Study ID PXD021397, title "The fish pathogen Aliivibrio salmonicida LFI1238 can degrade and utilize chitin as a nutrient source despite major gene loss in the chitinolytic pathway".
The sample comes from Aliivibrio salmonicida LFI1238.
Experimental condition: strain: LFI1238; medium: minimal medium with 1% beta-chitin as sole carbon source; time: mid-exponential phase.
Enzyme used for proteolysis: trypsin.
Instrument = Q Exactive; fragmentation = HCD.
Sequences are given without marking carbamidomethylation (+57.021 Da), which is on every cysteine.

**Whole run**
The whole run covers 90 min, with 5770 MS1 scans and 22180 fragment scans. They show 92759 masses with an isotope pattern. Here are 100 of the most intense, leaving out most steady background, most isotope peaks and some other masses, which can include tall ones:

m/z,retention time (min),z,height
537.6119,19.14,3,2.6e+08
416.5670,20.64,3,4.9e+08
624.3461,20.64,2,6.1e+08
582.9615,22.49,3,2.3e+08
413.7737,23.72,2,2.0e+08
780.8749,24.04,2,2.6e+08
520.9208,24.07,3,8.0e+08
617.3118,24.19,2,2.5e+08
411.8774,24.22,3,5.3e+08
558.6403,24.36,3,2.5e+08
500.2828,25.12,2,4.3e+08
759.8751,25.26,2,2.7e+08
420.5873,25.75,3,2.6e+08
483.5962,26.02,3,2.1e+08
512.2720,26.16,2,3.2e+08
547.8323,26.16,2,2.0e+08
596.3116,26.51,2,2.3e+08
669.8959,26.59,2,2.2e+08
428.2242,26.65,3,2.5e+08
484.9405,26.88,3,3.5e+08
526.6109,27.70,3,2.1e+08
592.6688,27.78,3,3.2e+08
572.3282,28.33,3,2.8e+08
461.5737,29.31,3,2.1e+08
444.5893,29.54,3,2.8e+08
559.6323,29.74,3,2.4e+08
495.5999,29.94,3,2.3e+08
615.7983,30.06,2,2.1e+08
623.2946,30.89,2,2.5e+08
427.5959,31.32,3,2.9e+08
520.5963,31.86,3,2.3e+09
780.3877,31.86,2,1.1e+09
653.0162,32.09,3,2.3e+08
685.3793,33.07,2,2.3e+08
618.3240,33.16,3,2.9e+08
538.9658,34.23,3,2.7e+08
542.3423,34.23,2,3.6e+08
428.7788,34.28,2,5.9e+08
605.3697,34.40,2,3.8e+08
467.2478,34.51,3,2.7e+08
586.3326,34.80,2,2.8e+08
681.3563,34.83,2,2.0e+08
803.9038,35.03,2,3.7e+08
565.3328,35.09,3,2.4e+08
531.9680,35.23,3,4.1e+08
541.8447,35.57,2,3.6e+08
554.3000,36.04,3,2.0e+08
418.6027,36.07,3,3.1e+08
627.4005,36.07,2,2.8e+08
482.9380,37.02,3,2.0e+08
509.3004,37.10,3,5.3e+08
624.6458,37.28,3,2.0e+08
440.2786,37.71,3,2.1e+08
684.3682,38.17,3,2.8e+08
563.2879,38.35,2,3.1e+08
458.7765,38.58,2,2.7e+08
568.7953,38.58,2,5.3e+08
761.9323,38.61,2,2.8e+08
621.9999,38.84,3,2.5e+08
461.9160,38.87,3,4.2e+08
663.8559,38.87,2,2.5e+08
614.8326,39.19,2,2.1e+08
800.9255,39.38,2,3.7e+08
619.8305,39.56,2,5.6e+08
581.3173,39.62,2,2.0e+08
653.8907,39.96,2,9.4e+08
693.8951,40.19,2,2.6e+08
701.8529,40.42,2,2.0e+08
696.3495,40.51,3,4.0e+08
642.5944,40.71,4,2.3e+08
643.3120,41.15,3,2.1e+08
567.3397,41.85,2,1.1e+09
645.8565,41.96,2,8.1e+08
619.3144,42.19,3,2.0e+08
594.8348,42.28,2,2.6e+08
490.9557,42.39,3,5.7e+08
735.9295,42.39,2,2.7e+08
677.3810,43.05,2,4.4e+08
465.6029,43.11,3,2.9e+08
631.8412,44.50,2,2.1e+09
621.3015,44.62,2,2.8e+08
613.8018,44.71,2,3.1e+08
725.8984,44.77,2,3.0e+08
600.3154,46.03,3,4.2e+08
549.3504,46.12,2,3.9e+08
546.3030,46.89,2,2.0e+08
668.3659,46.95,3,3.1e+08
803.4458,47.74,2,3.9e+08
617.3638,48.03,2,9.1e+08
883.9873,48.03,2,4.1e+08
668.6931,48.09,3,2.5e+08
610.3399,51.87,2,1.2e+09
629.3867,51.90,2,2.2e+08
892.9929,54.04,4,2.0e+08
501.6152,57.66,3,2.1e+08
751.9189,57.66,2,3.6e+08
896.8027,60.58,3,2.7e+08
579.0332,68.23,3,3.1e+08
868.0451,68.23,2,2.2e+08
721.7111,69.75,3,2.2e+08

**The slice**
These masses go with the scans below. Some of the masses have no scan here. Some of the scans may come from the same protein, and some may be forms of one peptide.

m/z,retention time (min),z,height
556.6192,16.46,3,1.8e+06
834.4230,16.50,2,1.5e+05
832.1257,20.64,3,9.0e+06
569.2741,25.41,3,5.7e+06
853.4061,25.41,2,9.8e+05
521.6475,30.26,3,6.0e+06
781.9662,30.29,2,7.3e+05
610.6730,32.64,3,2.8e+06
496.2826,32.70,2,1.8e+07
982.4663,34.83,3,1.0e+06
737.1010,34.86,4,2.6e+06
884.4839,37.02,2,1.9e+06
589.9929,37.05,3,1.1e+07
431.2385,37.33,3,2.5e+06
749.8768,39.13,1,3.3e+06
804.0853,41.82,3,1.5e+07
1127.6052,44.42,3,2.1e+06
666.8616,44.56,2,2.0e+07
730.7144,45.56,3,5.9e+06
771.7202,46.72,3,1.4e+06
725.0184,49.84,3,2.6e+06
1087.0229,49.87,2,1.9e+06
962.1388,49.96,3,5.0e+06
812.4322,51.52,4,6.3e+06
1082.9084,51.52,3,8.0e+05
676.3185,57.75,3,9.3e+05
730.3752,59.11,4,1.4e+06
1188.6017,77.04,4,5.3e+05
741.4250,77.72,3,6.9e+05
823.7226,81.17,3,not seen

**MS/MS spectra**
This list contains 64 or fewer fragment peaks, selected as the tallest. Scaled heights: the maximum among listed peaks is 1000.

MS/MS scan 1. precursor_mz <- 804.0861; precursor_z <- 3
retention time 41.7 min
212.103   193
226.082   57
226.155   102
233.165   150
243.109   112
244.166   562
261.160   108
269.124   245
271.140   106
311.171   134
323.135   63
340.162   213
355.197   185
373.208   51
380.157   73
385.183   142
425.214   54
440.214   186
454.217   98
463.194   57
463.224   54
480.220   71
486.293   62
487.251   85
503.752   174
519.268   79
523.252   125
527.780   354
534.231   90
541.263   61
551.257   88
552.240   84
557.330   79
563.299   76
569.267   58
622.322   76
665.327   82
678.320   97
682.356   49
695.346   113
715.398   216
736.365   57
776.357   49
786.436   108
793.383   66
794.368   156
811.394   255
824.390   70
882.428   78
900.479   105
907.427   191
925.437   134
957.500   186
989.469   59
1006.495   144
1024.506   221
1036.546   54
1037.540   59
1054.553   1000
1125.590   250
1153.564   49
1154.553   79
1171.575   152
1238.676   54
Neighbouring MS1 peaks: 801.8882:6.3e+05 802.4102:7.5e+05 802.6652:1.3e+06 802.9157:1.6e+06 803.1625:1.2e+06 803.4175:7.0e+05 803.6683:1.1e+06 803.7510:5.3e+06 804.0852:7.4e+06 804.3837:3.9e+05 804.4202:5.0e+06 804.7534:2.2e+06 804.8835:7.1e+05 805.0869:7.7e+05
Candidate peptides: no confident match

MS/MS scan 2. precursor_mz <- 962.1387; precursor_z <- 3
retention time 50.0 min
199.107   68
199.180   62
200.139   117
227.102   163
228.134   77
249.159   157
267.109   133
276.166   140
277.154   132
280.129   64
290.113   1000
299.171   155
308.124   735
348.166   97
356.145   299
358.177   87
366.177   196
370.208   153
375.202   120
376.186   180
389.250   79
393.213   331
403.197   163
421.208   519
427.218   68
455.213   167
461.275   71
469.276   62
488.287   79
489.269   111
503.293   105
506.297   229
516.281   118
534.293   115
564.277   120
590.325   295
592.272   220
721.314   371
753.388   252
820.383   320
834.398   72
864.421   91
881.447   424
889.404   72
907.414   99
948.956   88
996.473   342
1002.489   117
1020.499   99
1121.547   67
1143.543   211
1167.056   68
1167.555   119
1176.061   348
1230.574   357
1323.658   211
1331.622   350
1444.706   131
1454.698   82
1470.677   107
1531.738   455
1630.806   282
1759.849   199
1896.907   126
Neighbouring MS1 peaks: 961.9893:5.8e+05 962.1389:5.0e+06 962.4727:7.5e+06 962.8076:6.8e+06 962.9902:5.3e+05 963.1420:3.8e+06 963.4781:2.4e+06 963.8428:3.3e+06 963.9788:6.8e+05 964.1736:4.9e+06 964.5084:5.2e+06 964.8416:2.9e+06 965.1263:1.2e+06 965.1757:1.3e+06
Candidate peptides:
* GSYLLPEEVHEVSLTSFDQYSNLTR, probability 99%
Marked peaks:
276.166: y2
389.250: y3
503.293: y4
590.325: y5
753.388: y6
881.447: y7
996.473: y8
1143.543: y9
1230.574: y10
1331.622: y11
1444.706: y12
1531.738: y13
1630.806: y14
1759.849: y15
1896.907: y16
948.956: y16^2
1176.061: y20^2
308.124: b3
421.208: b4
534.293: b5
1002.489: b18^2
864.421: y7-NH3
1167.056: y20-H2O^2
1167.555: y20-NH3^2
290.113: b3-H2O
403.197: b4-H2O
516.281: b5-H2O
280.129: a3
393.213: a4
506.297: a5
199.107: int. PE-CO
200.139: int. NL-CO
227.102: int. PE
228.134: int. NL
249.159: int. YL-CO
267.109: int. HE
277.154: int. YL
348.166: int. EVH-H2O
356.145: int. PEE
366.177: int. EVH
455.213: int. PEEV
592.272: int. PEEVH
721.314: int. PEEVHE

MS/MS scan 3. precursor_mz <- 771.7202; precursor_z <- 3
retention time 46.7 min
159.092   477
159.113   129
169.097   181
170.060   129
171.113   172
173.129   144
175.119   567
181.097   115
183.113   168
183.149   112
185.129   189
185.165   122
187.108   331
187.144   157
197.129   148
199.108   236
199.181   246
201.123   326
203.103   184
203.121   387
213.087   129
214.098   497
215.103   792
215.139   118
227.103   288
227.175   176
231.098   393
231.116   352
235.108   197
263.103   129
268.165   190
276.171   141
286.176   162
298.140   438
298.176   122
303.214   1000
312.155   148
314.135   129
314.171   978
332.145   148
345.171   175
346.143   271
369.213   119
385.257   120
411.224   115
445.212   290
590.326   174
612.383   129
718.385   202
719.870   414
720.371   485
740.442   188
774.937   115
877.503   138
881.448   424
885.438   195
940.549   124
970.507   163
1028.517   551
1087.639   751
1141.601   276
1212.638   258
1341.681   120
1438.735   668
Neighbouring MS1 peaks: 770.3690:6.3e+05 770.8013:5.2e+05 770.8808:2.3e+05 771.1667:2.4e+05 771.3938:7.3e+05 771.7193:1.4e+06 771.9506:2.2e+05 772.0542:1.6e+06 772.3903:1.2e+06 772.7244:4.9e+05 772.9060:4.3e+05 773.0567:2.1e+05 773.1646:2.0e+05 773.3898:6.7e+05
Candidate peptides:
* VDVMVTETPEALFYQATDKR, probability 99%
Marked peaks:
175.119: y1
303.214: y2
590.326: y5
718.385: y6
881.448: y7
1028.517: y8
1141.601: y9
1212.638: y10
1341.681: y11
1438.735: y12
719.870: y12^2
885.438: y15^2
215.103: b2
314.171: b3
445.212: b4
187.108: a2
286.176: a3
171.113: int. TP-CO
173.129: int. VT-CO
181.097: int. TP-H2O
183.113: int. VT-H2O
185.129: int. AL
199.108: int. TP
201.123: int. VT
203.103: int. TE-CO
203.121: int. VM-CO
213.087: int. TE-H2O
227.103: int. PE
231.098: int. TE
231.116: int. VM
298.140: int. PEA
314.135: int. TET-H2O
332.145: int. TET
346.143: int. DVM
411.224: int. PEAL
720.371: y12^2 isotope

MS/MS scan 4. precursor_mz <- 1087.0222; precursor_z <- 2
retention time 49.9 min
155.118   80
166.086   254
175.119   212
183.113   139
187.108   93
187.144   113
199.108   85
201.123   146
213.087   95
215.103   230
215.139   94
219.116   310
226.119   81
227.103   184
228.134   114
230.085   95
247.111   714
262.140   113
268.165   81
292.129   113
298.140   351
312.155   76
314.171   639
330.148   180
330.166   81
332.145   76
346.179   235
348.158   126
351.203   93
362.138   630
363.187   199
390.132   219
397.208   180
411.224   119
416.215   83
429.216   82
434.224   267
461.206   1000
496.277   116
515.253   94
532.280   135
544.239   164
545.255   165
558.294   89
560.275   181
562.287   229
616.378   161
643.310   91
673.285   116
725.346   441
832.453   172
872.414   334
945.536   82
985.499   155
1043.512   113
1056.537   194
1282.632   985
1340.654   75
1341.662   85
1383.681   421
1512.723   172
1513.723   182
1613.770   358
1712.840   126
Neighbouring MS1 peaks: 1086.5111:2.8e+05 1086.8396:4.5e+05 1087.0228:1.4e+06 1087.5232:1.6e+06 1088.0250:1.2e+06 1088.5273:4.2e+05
Candidate peptides:
* VDVM[+15.9949]VTETPEALFYQATDK, probability 99%
Marked peaks:
262.140: y2
363.187: y3
434.224: y4
562.287: y5
725.346: y6
872.414: y7
985.499: y8
1056.537: y9
1282.632: y11
1383.681: y12
1512.723: y13
1613.770: y14
1712.840: y15
215.103: b2
314.171: b3
461.206: b4
560.275: b5
416.215: y4-H2O
545.255: y5-NH3
397.208: b4-CH4SO
496.277: b5-CH4SO
643.310: b6-H2O
187.108: a2
532.280: a5
183.113: int. VT-H2O
199.108: int. TP
201.123: int. VT
219.116: int. VM[+15.9949]-CO
227.103: int. PE
247.111: int. VM[+15.9949]
292.129: int. YQ
298.140: int. PEA
312.155: int. VTE-H2O
330.148: int. M[+15.9949]VT-H2O
330.166: int. VTE
332.145: int. TET
346.179: int. VM[+15.9949]V
348.158: int. M[+15.9949]VT
362.138: int. DVM[+15.9949]
411.224: int. PEAL
558.294: int. PEALF
1513.723: y13 isotope

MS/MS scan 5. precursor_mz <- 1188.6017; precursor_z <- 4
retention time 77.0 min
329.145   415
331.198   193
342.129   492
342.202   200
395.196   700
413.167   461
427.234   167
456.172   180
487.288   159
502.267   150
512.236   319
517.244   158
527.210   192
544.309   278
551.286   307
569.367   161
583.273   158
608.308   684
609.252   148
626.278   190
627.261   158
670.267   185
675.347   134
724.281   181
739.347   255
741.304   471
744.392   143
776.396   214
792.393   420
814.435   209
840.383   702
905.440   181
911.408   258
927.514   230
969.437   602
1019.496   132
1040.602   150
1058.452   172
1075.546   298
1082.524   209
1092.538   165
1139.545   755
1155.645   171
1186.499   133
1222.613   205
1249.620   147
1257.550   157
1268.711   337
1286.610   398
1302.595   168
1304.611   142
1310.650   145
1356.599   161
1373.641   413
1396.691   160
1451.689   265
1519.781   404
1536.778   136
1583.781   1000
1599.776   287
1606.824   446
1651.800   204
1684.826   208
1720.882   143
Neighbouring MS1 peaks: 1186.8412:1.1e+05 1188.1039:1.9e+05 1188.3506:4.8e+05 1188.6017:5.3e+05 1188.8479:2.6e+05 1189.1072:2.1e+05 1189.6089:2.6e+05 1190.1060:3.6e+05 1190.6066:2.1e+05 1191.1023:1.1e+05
Candidate peptides: no reliable match

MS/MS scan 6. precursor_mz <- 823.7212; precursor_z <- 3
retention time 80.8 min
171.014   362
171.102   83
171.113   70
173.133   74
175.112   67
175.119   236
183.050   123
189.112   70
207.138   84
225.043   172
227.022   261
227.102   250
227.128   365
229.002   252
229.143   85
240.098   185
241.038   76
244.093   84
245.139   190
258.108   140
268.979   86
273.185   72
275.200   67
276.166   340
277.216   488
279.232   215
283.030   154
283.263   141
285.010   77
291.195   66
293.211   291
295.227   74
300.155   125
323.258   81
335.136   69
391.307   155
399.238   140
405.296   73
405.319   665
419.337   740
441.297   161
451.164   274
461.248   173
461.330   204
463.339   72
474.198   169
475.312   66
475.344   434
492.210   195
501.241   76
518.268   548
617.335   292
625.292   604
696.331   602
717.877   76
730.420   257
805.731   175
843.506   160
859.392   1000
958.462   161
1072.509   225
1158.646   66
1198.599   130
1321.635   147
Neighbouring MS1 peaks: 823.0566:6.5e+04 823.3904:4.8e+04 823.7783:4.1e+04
Candidate peptides: unidentified

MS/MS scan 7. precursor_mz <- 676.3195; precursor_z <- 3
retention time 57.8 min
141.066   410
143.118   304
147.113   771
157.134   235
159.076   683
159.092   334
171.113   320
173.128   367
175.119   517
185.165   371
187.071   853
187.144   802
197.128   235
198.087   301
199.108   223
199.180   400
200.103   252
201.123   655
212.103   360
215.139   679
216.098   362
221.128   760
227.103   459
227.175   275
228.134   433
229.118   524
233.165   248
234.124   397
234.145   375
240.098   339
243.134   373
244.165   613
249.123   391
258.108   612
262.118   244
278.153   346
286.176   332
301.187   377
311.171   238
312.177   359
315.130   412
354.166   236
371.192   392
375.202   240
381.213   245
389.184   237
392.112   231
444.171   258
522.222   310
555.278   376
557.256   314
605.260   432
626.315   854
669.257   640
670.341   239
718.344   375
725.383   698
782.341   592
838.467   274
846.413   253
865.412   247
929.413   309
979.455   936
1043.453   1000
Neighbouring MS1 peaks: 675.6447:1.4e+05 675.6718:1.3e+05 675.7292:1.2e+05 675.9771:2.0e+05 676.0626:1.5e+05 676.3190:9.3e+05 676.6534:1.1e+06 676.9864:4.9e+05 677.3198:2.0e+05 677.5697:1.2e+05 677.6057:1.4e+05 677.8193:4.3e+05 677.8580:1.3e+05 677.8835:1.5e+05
Candidate peptides:
* GEQELLNTVNFIM[+15.9949]DEMK, probability 99%
Marked peaks:
147.113: y1
278.153: y2
522.222: y4
669.257: y5
782.341: y6
929.413: y7
1043.453: y8
187.071: b2
315.130: b3
444.171: b4
557.256: b5
670.341: b6
389.184: y3-H2O
605.260: y5-CH4SO
718.344: y6-CH4SO
865.412: y7-CH4SO
979.455: y8-CH4SO
159.076: a2
371.192: int. QEL
375.202: int. NFI
392.112: int. M[+15.9949]DE

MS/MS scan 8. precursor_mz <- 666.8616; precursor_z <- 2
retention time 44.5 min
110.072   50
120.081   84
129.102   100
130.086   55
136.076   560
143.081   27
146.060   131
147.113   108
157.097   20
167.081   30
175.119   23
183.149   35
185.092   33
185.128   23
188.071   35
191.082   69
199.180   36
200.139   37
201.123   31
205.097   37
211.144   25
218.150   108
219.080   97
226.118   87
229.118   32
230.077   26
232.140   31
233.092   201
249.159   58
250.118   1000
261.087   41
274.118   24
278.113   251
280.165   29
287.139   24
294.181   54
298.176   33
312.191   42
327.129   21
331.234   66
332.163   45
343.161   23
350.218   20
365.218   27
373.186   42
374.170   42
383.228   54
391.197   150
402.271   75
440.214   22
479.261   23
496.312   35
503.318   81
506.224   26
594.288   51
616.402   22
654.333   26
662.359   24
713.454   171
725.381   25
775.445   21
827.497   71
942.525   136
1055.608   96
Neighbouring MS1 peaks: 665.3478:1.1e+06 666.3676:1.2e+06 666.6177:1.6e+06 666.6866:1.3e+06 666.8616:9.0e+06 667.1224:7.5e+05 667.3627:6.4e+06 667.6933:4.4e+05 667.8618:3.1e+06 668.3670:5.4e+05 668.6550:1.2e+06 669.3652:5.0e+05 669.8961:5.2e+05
Candidate peptides:
* NYLDNPLTALAK, probability 99%
Marked peaks:
147.113: y1
218.150: y2
331.234: y3
402.271: y4
503.318: y5
616.402: y6
713.454: y7
827.497: y8
942.525: y9
1055.608: y10
278.113: b2
391.197: b3
506.224: b4
129.102: y1-H2O
130.086: y1-NH3
200.139: y2-H2O
201.123: y2-NH3
261.087: b2-NH3
373.186: b3-H2O
374.170: b3-NH3
250.118: a2
183.149: int. PL-CO
185.128: int. AL
211.144: int. PL
229.118: int. LD
230.077: int. DN
294.181: int. PLT-H2O
312.191: int. PLT
327.129: int. DNP
343.161: int. LDN
383.228: int. PLTA
440.214: int. LDNP
496.312: int. PLTAL
136.076: Y immonium

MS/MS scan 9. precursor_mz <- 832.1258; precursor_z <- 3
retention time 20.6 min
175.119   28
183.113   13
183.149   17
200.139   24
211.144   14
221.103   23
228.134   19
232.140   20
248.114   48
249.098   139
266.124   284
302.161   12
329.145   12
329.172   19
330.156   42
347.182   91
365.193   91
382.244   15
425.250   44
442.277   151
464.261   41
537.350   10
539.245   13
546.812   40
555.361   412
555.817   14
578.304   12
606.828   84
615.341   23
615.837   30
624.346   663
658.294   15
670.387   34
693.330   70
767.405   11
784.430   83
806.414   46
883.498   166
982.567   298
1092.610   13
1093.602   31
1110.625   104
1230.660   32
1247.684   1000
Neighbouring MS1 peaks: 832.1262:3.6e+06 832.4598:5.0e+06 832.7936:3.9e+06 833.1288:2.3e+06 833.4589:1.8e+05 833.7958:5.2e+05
Candidate peptides: unknown

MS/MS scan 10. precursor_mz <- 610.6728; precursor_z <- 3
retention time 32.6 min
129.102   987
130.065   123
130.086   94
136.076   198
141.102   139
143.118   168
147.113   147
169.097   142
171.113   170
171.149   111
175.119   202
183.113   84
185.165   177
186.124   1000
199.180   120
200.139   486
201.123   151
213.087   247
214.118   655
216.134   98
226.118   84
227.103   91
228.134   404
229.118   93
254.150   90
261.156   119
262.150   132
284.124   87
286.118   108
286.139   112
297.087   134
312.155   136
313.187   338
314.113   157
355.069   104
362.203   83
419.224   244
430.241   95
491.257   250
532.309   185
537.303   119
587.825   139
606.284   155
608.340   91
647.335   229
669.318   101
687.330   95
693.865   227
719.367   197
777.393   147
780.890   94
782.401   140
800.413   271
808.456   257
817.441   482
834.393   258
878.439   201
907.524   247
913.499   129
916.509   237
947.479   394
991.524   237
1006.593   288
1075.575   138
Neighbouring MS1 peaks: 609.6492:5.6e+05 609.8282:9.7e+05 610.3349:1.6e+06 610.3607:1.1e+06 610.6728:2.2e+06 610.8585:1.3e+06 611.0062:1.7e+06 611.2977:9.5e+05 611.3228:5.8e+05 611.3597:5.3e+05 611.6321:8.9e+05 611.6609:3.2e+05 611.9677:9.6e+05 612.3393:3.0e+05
Candidate peptides:
* SKTPEGSIIVGLDIGTNK at M+1, probability 99%
Marked peaks:
147.113: y1
261.156: y2
362.203: y3
419.224: y4
532.309: y5
647.335: y6
817.441: y8
916.509: y9
216.134: b2
687.330: b7
800.413: b8
913.499: b9
129.102: y1-H2O
130.086: y1-NH3
669.318: b7-H2O
782.401: b8-H2O

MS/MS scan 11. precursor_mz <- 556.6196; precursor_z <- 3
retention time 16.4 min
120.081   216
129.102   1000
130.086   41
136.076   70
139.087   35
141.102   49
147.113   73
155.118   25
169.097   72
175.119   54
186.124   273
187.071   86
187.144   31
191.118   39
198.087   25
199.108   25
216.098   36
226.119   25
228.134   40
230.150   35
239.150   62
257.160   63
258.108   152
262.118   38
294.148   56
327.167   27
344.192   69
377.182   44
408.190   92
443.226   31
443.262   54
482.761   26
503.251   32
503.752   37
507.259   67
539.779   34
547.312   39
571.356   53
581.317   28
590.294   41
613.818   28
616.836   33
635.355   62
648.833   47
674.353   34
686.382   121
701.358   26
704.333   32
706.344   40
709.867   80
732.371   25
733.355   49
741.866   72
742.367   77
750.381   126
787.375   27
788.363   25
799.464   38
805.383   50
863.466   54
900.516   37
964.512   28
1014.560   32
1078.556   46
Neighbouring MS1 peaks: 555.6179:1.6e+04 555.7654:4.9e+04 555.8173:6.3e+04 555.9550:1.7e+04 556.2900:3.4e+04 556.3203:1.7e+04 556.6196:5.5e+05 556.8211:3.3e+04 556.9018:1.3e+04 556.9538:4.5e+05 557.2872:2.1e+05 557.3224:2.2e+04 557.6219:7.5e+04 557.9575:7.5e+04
Candidate peptides:
* GKADAFNTIDKVNM[+15.9949]K, probability 99%
Marked peaks:
147.113: y1
294.148: y2
408.190: y3
507.259: y4
635.355: y5
750.381: y6
863.466: y7
964.512: y8
482.761: y8^2
1078.556: y9
539.779: y9^2
648.833: y11^2
706.344: y12^2
741.866: y13^2
186.124: b2
257.160: b3
443.226: b5
590.294: b6
704.333: b7
805.383: b8
129.102: y1-H2O
130.086: y1-NH3
230.150: y2-CH4SO
344.192: y3-CH4SO
443.262: y4-CH4SO
571.356: y5-CH4SO
686.382: y6-CH4SO
732.371: y6-H2O
733.355: y6-NH3
799.464: y7-CH4SO
900.516: y8-CH4SO
1014.560: y9-CH4SO
616.836: y11-CH4SO^2
674.353: y12-CH4SO^2
709.867: y13-CH4SO^2
169.097: b2-NH3
239.150: b3-H2O
120.081: b3-H2O^2
787.375: b8-H2O
788.363: b8-NH3
187.071: int. AD
198.087: int. NT-H2O
216.098: int. NT
258.108: int. ADA
262.118: int. FN
742.367: y13^2 isotope

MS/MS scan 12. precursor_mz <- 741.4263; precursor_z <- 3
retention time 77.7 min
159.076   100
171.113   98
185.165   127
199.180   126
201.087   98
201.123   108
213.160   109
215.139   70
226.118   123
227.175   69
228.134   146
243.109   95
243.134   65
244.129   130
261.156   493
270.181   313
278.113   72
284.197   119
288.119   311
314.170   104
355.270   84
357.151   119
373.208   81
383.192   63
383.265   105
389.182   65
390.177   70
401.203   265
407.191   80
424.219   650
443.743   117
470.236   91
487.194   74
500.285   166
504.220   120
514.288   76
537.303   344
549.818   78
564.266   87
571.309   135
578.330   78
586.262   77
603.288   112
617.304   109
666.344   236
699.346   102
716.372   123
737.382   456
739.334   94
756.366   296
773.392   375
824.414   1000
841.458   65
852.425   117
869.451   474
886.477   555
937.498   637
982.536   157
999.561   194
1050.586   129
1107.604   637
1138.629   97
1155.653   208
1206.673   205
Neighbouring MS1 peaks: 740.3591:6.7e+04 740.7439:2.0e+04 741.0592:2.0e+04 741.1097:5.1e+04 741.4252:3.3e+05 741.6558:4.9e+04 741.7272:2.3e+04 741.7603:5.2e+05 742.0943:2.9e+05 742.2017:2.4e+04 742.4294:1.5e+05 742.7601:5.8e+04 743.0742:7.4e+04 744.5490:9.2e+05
Candidate peptides: no reliable match

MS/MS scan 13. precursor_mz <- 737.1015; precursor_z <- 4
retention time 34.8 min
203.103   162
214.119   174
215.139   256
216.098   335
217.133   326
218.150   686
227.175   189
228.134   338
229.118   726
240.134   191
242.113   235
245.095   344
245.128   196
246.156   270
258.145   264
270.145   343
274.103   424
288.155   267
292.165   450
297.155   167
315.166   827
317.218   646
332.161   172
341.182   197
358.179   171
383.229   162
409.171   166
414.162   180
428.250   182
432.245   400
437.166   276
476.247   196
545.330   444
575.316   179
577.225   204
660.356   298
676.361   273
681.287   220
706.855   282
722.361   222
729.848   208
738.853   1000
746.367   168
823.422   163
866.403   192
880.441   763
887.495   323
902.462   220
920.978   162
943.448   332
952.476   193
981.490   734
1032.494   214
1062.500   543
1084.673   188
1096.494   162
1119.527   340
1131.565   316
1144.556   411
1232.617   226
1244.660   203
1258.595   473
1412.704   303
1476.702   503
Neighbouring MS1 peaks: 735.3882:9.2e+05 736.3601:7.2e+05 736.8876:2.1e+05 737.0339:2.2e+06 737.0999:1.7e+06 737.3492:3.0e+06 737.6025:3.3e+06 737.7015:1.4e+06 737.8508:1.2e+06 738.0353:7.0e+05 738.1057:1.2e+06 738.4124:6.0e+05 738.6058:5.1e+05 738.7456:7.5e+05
Candidate peptides:
* VGTTGDYKPFSSFDGKNYTGYDIDVAK, probability 99%
Marked peaks:
218.150: y2
317.218: y3
432.245: y4
545.330: y5
660.356: y6
823.422: y7
880.441: y8
981.490: y9
1144.556: y10
1258.595: y11
722.361: y13^2
1062.500: y19^2
258.145: b3
240.134: b3-H2O
341.182: b4-H2O
274.103: int. TGD
332.161: int. PFS
437.166: int. TGDY
681.287: int. PFSSFD

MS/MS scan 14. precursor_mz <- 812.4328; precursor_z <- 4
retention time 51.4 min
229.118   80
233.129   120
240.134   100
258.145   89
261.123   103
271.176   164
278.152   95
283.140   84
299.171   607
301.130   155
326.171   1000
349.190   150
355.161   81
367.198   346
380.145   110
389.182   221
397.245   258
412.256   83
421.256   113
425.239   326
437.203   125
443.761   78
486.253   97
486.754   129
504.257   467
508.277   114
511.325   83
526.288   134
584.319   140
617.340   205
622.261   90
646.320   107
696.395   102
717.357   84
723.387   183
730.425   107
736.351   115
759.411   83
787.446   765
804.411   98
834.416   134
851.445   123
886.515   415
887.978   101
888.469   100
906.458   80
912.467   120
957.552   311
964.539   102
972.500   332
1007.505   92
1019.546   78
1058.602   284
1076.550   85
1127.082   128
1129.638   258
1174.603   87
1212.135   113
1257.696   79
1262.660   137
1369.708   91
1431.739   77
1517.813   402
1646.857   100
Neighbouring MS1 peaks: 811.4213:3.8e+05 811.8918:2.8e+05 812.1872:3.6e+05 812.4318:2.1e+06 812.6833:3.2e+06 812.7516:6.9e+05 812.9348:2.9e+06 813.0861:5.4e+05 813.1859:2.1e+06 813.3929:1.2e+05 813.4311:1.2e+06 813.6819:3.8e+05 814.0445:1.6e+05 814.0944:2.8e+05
Candidate peptides:
* IGQPLDVTGLTDYVKEPYQATAVGLLHYGK, probability 99%
Marked peaks:
367.198: y3
504.257: y4
617.340: y5
730.425: y6
787.446: y7
886.515: y8
443.761: y8^2
957.552: y9
1058.602: y10
1129.638: y11
1257.696: y12
1517.813: y14
759.411: y14^2
1646.857: y15
887.978: y16^2
1076.550: y19^2
1127.082: y20^2
1212.135: y22^2
1262.660: y23^2
1369.708: y25^2
299.171: b3
349.190: y3-H2O
271.176: a3
229.118: int. LD
233.129: int. PY-CO
240.134: int. KE-H2O
258.145: int. KE
261.123: int. PY
283.140: int. GQP
301.130: int. HY
326.171: int. PLD
380.145: int. TDY
389.182: int. PYQ
421.256: int. GLLH
425.239: int. PLDV
526.288: int. PLDVT

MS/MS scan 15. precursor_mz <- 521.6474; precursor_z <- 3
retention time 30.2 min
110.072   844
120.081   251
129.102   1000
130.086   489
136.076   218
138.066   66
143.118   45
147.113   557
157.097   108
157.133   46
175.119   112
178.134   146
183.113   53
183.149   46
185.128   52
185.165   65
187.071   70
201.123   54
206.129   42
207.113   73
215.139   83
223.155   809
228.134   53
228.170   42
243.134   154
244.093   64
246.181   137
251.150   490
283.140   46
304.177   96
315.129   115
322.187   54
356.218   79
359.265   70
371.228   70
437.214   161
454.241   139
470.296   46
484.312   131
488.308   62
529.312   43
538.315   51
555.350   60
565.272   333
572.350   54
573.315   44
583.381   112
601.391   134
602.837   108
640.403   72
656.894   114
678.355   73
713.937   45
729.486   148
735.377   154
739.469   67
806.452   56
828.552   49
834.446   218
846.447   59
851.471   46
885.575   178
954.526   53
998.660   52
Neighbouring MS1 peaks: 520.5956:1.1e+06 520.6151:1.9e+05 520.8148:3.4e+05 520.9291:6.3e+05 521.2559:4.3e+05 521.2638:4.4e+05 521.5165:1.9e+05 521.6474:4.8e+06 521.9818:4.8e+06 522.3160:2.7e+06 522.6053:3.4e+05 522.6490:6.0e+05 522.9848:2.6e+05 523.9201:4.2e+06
Candidate peptides:
* HIADQLGVKLELVK, probability 99%
Marked peaks:
147.113: y1
246.181: y2
359.265: y3
488.308: y4
601.391: y5
729.486: y6
828.552: y7
885.575: y8
998.660: y9
656.894: y12^2
251.150: b2
322.187: b3
437.214: b4
565.272: b5
283.140: b5^2
678.355: b6
735.377: b7
834.446: b8
538.315: b10^2
602.837: b11^2
129.102: y1-H2O
130.086: y1-NH3
228.170: y2-H2O
470.296: y4-H2O
583.381: y5-H2O
555.350: y10-NH3^2
304.177: b3-H2O
529.312: b10-H2O^2
223.155: a2
806.452: a8
157.097: int. GV
157.133: int. IA-CO
185.128: int. IA
187.071: int. AD
215.139: int. LE-CO
243.134: int. LE
244.093: int. DQ
315.129: int. ADQ
356.218: int. LEL
371.228: int. KLE
484.312: int. KLEL
110.072: H immonium

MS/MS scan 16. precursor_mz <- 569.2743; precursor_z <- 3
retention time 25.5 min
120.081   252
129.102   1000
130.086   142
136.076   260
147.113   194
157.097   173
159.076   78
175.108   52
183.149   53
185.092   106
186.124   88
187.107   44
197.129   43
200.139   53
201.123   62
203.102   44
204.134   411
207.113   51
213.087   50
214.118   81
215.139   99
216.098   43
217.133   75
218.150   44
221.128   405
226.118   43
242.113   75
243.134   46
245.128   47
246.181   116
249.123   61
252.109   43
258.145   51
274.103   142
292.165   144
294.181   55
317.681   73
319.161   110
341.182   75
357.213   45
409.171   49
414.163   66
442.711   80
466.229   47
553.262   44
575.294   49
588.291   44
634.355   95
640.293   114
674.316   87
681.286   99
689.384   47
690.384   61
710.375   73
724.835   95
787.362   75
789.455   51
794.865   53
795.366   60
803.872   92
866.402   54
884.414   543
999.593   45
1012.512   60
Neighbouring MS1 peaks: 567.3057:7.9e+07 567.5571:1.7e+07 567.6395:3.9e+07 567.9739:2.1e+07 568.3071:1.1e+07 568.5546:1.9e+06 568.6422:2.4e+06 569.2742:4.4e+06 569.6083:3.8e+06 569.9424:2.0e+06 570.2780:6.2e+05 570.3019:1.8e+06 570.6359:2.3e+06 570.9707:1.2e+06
Candidate peptides:
* VGTTGDYKPFSSFDGK, probability 99%
Marked peaks:
147.113: y1
204.134: y2
319.161: y3
466.229: y4
553.262: y5
640.293: y6
787.362: y7
884.414: y8
442.711: y8^2
1012.512: y9
588.291: y10^2
674.316: y12^2
724.835: y13^2
803.872: y15^2
157.097: b2
258.145: b3
130.086: y1-NH3
186.124: y2-H2O
187.107: y2-NH3
866.402: y8-H2O
794.865: y15-H2O^2
795.366: y15-NH3^2
341.182: b4-H2O
129.102: a2
159.076: int. GT
175.108: int. TT-CO
185.092: int. TT-H2O
203.102: int. TT
217.133: int. PF-CO
245.128: int. PF
274.103: int. TGD
292.165: int. YK
681.286: int. PFSSFD
120.081: F immonium
136.076: Y immonium

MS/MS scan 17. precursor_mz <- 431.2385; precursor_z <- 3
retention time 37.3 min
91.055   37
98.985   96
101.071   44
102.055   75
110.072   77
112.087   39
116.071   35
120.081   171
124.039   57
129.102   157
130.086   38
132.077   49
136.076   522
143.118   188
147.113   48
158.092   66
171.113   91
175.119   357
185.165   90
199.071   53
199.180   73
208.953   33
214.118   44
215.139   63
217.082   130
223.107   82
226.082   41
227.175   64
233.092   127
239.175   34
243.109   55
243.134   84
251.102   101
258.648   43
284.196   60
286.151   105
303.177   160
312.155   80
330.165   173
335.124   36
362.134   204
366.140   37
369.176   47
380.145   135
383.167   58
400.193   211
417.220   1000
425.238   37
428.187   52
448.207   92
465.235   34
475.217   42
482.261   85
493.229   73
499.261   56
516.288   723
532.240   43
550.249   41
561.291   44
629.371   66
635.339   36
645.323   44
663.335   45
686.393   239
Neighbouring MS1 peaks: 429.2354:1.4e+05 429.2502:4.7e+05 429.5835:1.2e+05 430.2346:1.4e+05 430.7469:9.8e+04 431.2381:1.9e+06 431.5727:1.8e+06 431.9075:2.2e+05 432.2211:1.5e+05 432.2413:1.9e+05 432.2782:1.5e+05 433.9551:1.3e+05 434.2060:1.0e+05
Candidate peptides:
* YSELLGLVNQR, probability 99%
Marked peaks:
175.119: y1
303.177: y2
417.220: y3
516.288: y4
258.648: y4^2
629.371: y5
686.393: y6
251.102: b2
380.145: b3
493.229: b4
663.335: b6
158.092: y1-NH3
286.151: y2-NH3
400.193: y3-NH3
499.261: y4-NH3
233.092: b2-H2O
362.134: b3-H2O
475.217: b4-H2O
645.323: b6-H2O
223.107: a2
465.235: a4
635.339: a6
425.238: precursor-H2O^3
143.118: int. LG-CO
171.113: int. LG
199.071: int. SE-H2O
199.180: int. LL-CO
214.118: int. VN
215.139: int. EL-CO
217.082: int. SE
227.175: int. LL
243.109: int. NQ
243.134: int. EL
284.196: int. LLG
312.155: int. SEL-H2O
330.165: int. SEL
101.071: Q immonium
102.055: E immonium
112.087: R-NH3 immonium
136.076: Y immonium

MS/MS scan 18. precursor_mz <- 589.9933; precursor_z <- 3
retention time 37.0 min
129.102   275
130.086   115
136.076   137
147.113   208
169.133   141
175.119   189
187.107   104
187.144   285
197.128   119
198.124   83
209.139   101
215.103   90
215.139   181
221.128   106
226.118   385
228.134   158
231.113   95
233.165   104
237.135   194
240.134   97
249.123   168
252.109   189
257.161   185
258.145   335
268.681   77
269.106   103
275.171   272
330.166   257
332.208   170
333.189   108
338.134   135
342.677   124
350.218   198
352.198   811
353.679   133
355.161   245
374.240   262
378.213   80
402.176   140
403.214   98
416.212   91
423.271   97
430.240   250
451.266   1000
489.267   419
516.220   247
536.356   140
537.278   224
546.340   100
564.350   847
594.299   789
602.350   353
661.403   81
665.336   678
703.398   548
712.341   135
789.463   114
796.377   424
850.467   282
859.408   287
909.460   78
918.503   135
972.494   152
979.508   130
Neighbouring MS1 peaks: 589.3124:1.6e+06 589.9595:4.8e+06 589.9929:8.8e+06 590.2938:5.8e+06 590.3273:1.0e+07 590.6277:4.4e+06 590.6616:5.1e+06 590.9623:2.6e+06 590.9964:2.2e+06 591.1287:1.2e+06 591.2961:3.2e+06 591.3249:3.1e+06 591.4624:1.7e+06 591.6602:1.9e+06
Candidate peptides:
* TLHVIPQEFTIDVQK, probability 99%
Marked peaks:
147.113: y1
275.171: y2
374.240: y3
489.267: y4
602.350: y5
703.398: y6
850.467: y7
979.508: y8
215.139: b2
352.198: b3
451.266: b4
564.350: b5
661.403: b6
789.463: b7
918.503: b8
129.102: y1-H2O
130.086: y1-NH3
257.161: y2-H2O
258.145: y2-NH3
594.299: y10-NH3^2
197.128: b2-H2O
546.340: b5-H2O
187.144: a2
423.271: a4
536.356: a5
187.107: int. DV-CO
198.124: int. PQ-CO
209.139: int. HV-CO
215.103: int. DV
221.128: int. FT-CO
226.118: int. PQ
228.134: int. VQ
231.113: int. FT-H2O
237.135: int. HV
249.123: int. FT
330.166: int. TID
350.218: int. LHV
355.161: int. PQE

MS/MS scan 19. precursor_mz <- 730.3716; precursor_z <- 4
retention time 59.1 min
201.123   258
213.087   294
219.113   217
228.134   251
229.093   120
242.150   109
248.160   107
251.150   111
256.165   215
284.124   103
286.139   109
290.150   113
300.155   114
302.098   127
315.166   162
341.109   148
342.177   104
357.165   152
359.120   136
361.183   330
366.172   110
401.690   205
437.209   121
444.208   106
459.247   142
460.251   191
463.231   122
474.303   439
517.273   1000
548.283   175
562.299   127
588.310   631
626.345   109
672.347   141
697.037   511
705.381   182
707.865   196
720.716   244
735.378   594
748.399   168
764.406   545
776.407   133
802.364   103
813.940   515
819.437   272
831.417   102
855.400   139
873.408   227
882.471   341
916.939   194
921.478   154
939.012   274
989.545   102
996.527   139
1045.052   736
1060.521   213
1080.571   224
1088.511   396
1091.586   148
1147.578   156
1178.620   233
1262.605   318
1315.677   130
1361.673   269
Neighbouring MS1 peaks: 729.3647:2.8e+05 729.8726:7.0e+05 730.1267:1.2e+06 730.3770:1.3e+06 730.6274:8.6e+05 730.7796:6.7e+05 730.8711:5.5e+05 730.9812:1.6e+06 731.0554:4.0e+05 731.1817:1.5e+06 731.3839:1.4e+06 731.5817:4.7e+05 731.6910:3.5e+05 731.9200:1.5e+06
Candidate peptides: no confident match

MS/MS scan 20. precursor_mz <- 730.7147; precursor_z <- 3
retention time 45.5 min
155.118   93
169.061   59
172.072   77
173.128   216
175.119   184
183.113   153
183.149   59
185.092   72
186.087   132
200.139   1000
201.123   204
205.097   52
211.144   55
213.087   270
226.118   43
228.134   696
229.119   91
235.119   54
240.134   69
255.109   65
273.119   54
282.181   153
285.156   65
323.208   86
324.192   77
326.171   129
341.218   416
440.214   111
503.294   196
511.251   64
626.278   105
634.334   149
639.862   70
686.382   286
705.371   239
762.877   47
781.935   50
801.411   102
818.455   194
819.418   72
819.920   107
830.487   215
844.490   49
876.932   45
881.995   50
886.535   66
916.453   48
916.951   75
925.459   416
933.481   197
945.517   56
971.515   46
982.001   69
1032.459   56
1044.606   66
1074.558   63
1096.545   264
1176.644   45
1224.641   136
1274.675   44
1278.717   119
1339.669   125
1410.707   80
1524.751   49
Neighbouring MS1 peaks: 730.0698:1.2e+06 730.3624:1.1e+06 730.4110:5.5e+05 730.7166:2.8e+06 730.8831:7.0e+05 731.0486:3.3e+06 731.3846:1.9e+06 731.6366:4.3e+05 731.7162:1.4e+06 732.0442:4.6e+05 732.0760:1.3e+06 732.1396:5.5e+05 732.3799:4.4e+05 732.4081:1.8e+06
Candidate peptides:
* NLIPDLNADKYDIAMGGITR, probability 99%
Marked peaks:
175.119: y1
503.294: y5
634.334: y6
705.371: y7
818.455: y8
933.481: y9
1096.545: y10
1224.641: y11
1339.669: y12
1410.707: y13
1524.751: y14
762.877: y14^2
819.418: y15^2
876.932: y16^2
925.459: y17^2
982.001: y18^2
228.134: b2
341.218: b3
916.453: y9-NH3
916.951: y17-NH3^2
323.208: b3-H2O
324.192: b3-NH3
200.139: a2
183.149: int. IP-CO
185.092: int. PD-CO
186.087: int. NA
201.123: int. DL-CO
211.144: int. IP
213.087: int. PD
229.119: int. DL
326.171: int. IPD
440.214: int. PDLN
511.251: int. PDLNA
626.278: int. PDLNAD
819.920: y15^2 isotope

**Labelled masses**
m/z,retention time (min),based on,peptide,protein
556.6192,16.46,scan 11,GKADAFNTIDKVNM[+15.9949]K,Extracellular solute-binding protein (B6ELB6)
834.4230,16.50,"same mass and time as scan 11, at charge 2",GKADAFNTIDKVNM[+15.9949]K,Extracellular solute-binding protein (B6ELB6)
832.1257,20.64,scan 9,not assigned,-
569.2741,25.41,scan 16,VGTTGDYKPFSSFDGK,Extracellular solute-binding protein (B6ELB6)
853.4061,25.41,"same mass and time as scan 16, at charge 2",VGTTGDYKPFSSFDGK,Extracellular solute-binding protein (B6ELB6)
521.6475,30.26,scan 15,HIADQLGVKLELVK,Extracellular solute-binding protein (B6ELB6)
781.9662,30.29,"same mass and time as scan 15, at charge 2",HIADQLGVKLELVK,Extracellular solute-binding protein (B6ELB6)
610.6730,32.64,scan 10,SKTPEGSIIVGLDIGTNK at M+1,ftsA
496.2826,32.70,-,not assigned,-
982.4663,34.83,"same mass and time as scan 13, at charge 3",VGTTGDYKPFSSFDGKNYTGYDIDVAK,Extracellular solute-binding protein (B6ELB6)
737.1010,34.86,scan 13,VGTTGDYKPFSSFDGKNYTGYDIDVAK,Extracellular solute-binding protein (B6ELB6)
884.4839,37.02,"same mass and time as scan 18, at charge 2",TLHVIPQEFTIDVQK,ftsA
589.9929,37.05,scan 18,TLHVIPQEFTIDVQK,ftsA
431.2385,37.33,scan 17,YSELLGLVNQR,ftsA
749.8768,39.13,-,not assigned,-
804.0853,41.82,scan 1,not assigned,-
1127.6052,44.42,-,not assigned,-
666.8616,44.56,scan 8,NYLDNPLTALAK,lptE
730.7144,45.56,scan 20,NLIPDLNADKYDIAMGGITR,Extracellular solute-binding protein (B6ELB6)
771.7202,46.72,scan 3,VDVMVTETPEALFYQATDKR,Extracellular solute-binding protein (B6ELB6)
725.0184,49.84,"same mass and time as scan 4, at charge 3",VDVM[+15.9949]VTETPEALFYQATDK,Extracellular solute-binding protein (B6ELB6)
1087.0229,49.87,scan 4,VDVM[+15.9949]VTETPEALFYQATDK,Extracellular solute-binding protein (B6ELB6)
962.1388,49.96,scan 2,GSYLLPEEVHEVSLTSFDQYSNLTR,lptE
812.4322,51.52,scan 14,IGQPLDVTGLTDYVKEPYQATAVGLLHYGK,ftsA
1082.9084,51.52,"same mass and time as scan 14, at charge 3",IGQPLDVTGLTDYVKEPYQATAVGLLHYGK,ftsA
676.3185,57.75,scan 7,GEQELLNTVNFIM[+15.9949]DEMK,Extracellular solute-binding protein (B6ELB6)
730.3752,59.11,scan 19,not assigned,-
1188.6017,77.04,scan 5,not assigned,-
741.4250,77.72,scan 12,not assigned,-
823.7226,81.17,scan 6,not assigned,-

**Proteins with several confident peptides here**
- Scans 2 and 8: 2 peptides of LPS-assembly lipoprotein LptE (lptE, B6EIN1). These scans cover residues 36-60 and 133-144 of its 210 residues.
- Scans 3, 4, 7, 11, 13, 15, 16 and 20: 8 peptides of Extracellular solute-binding protein (VSAL_I1534, B6ELB6). These scans cover residues 34-74, 79-98, 124-138, 181-200 and 222-238 of its 253 residues.
- Scans 10, 14, 17 and 18: 4 peptides of Cell division protein FtsA (ftsA, B6ELH2). These scans cover residues 2-19, 127-141, 301-311 and 358-387 of its 420 residues.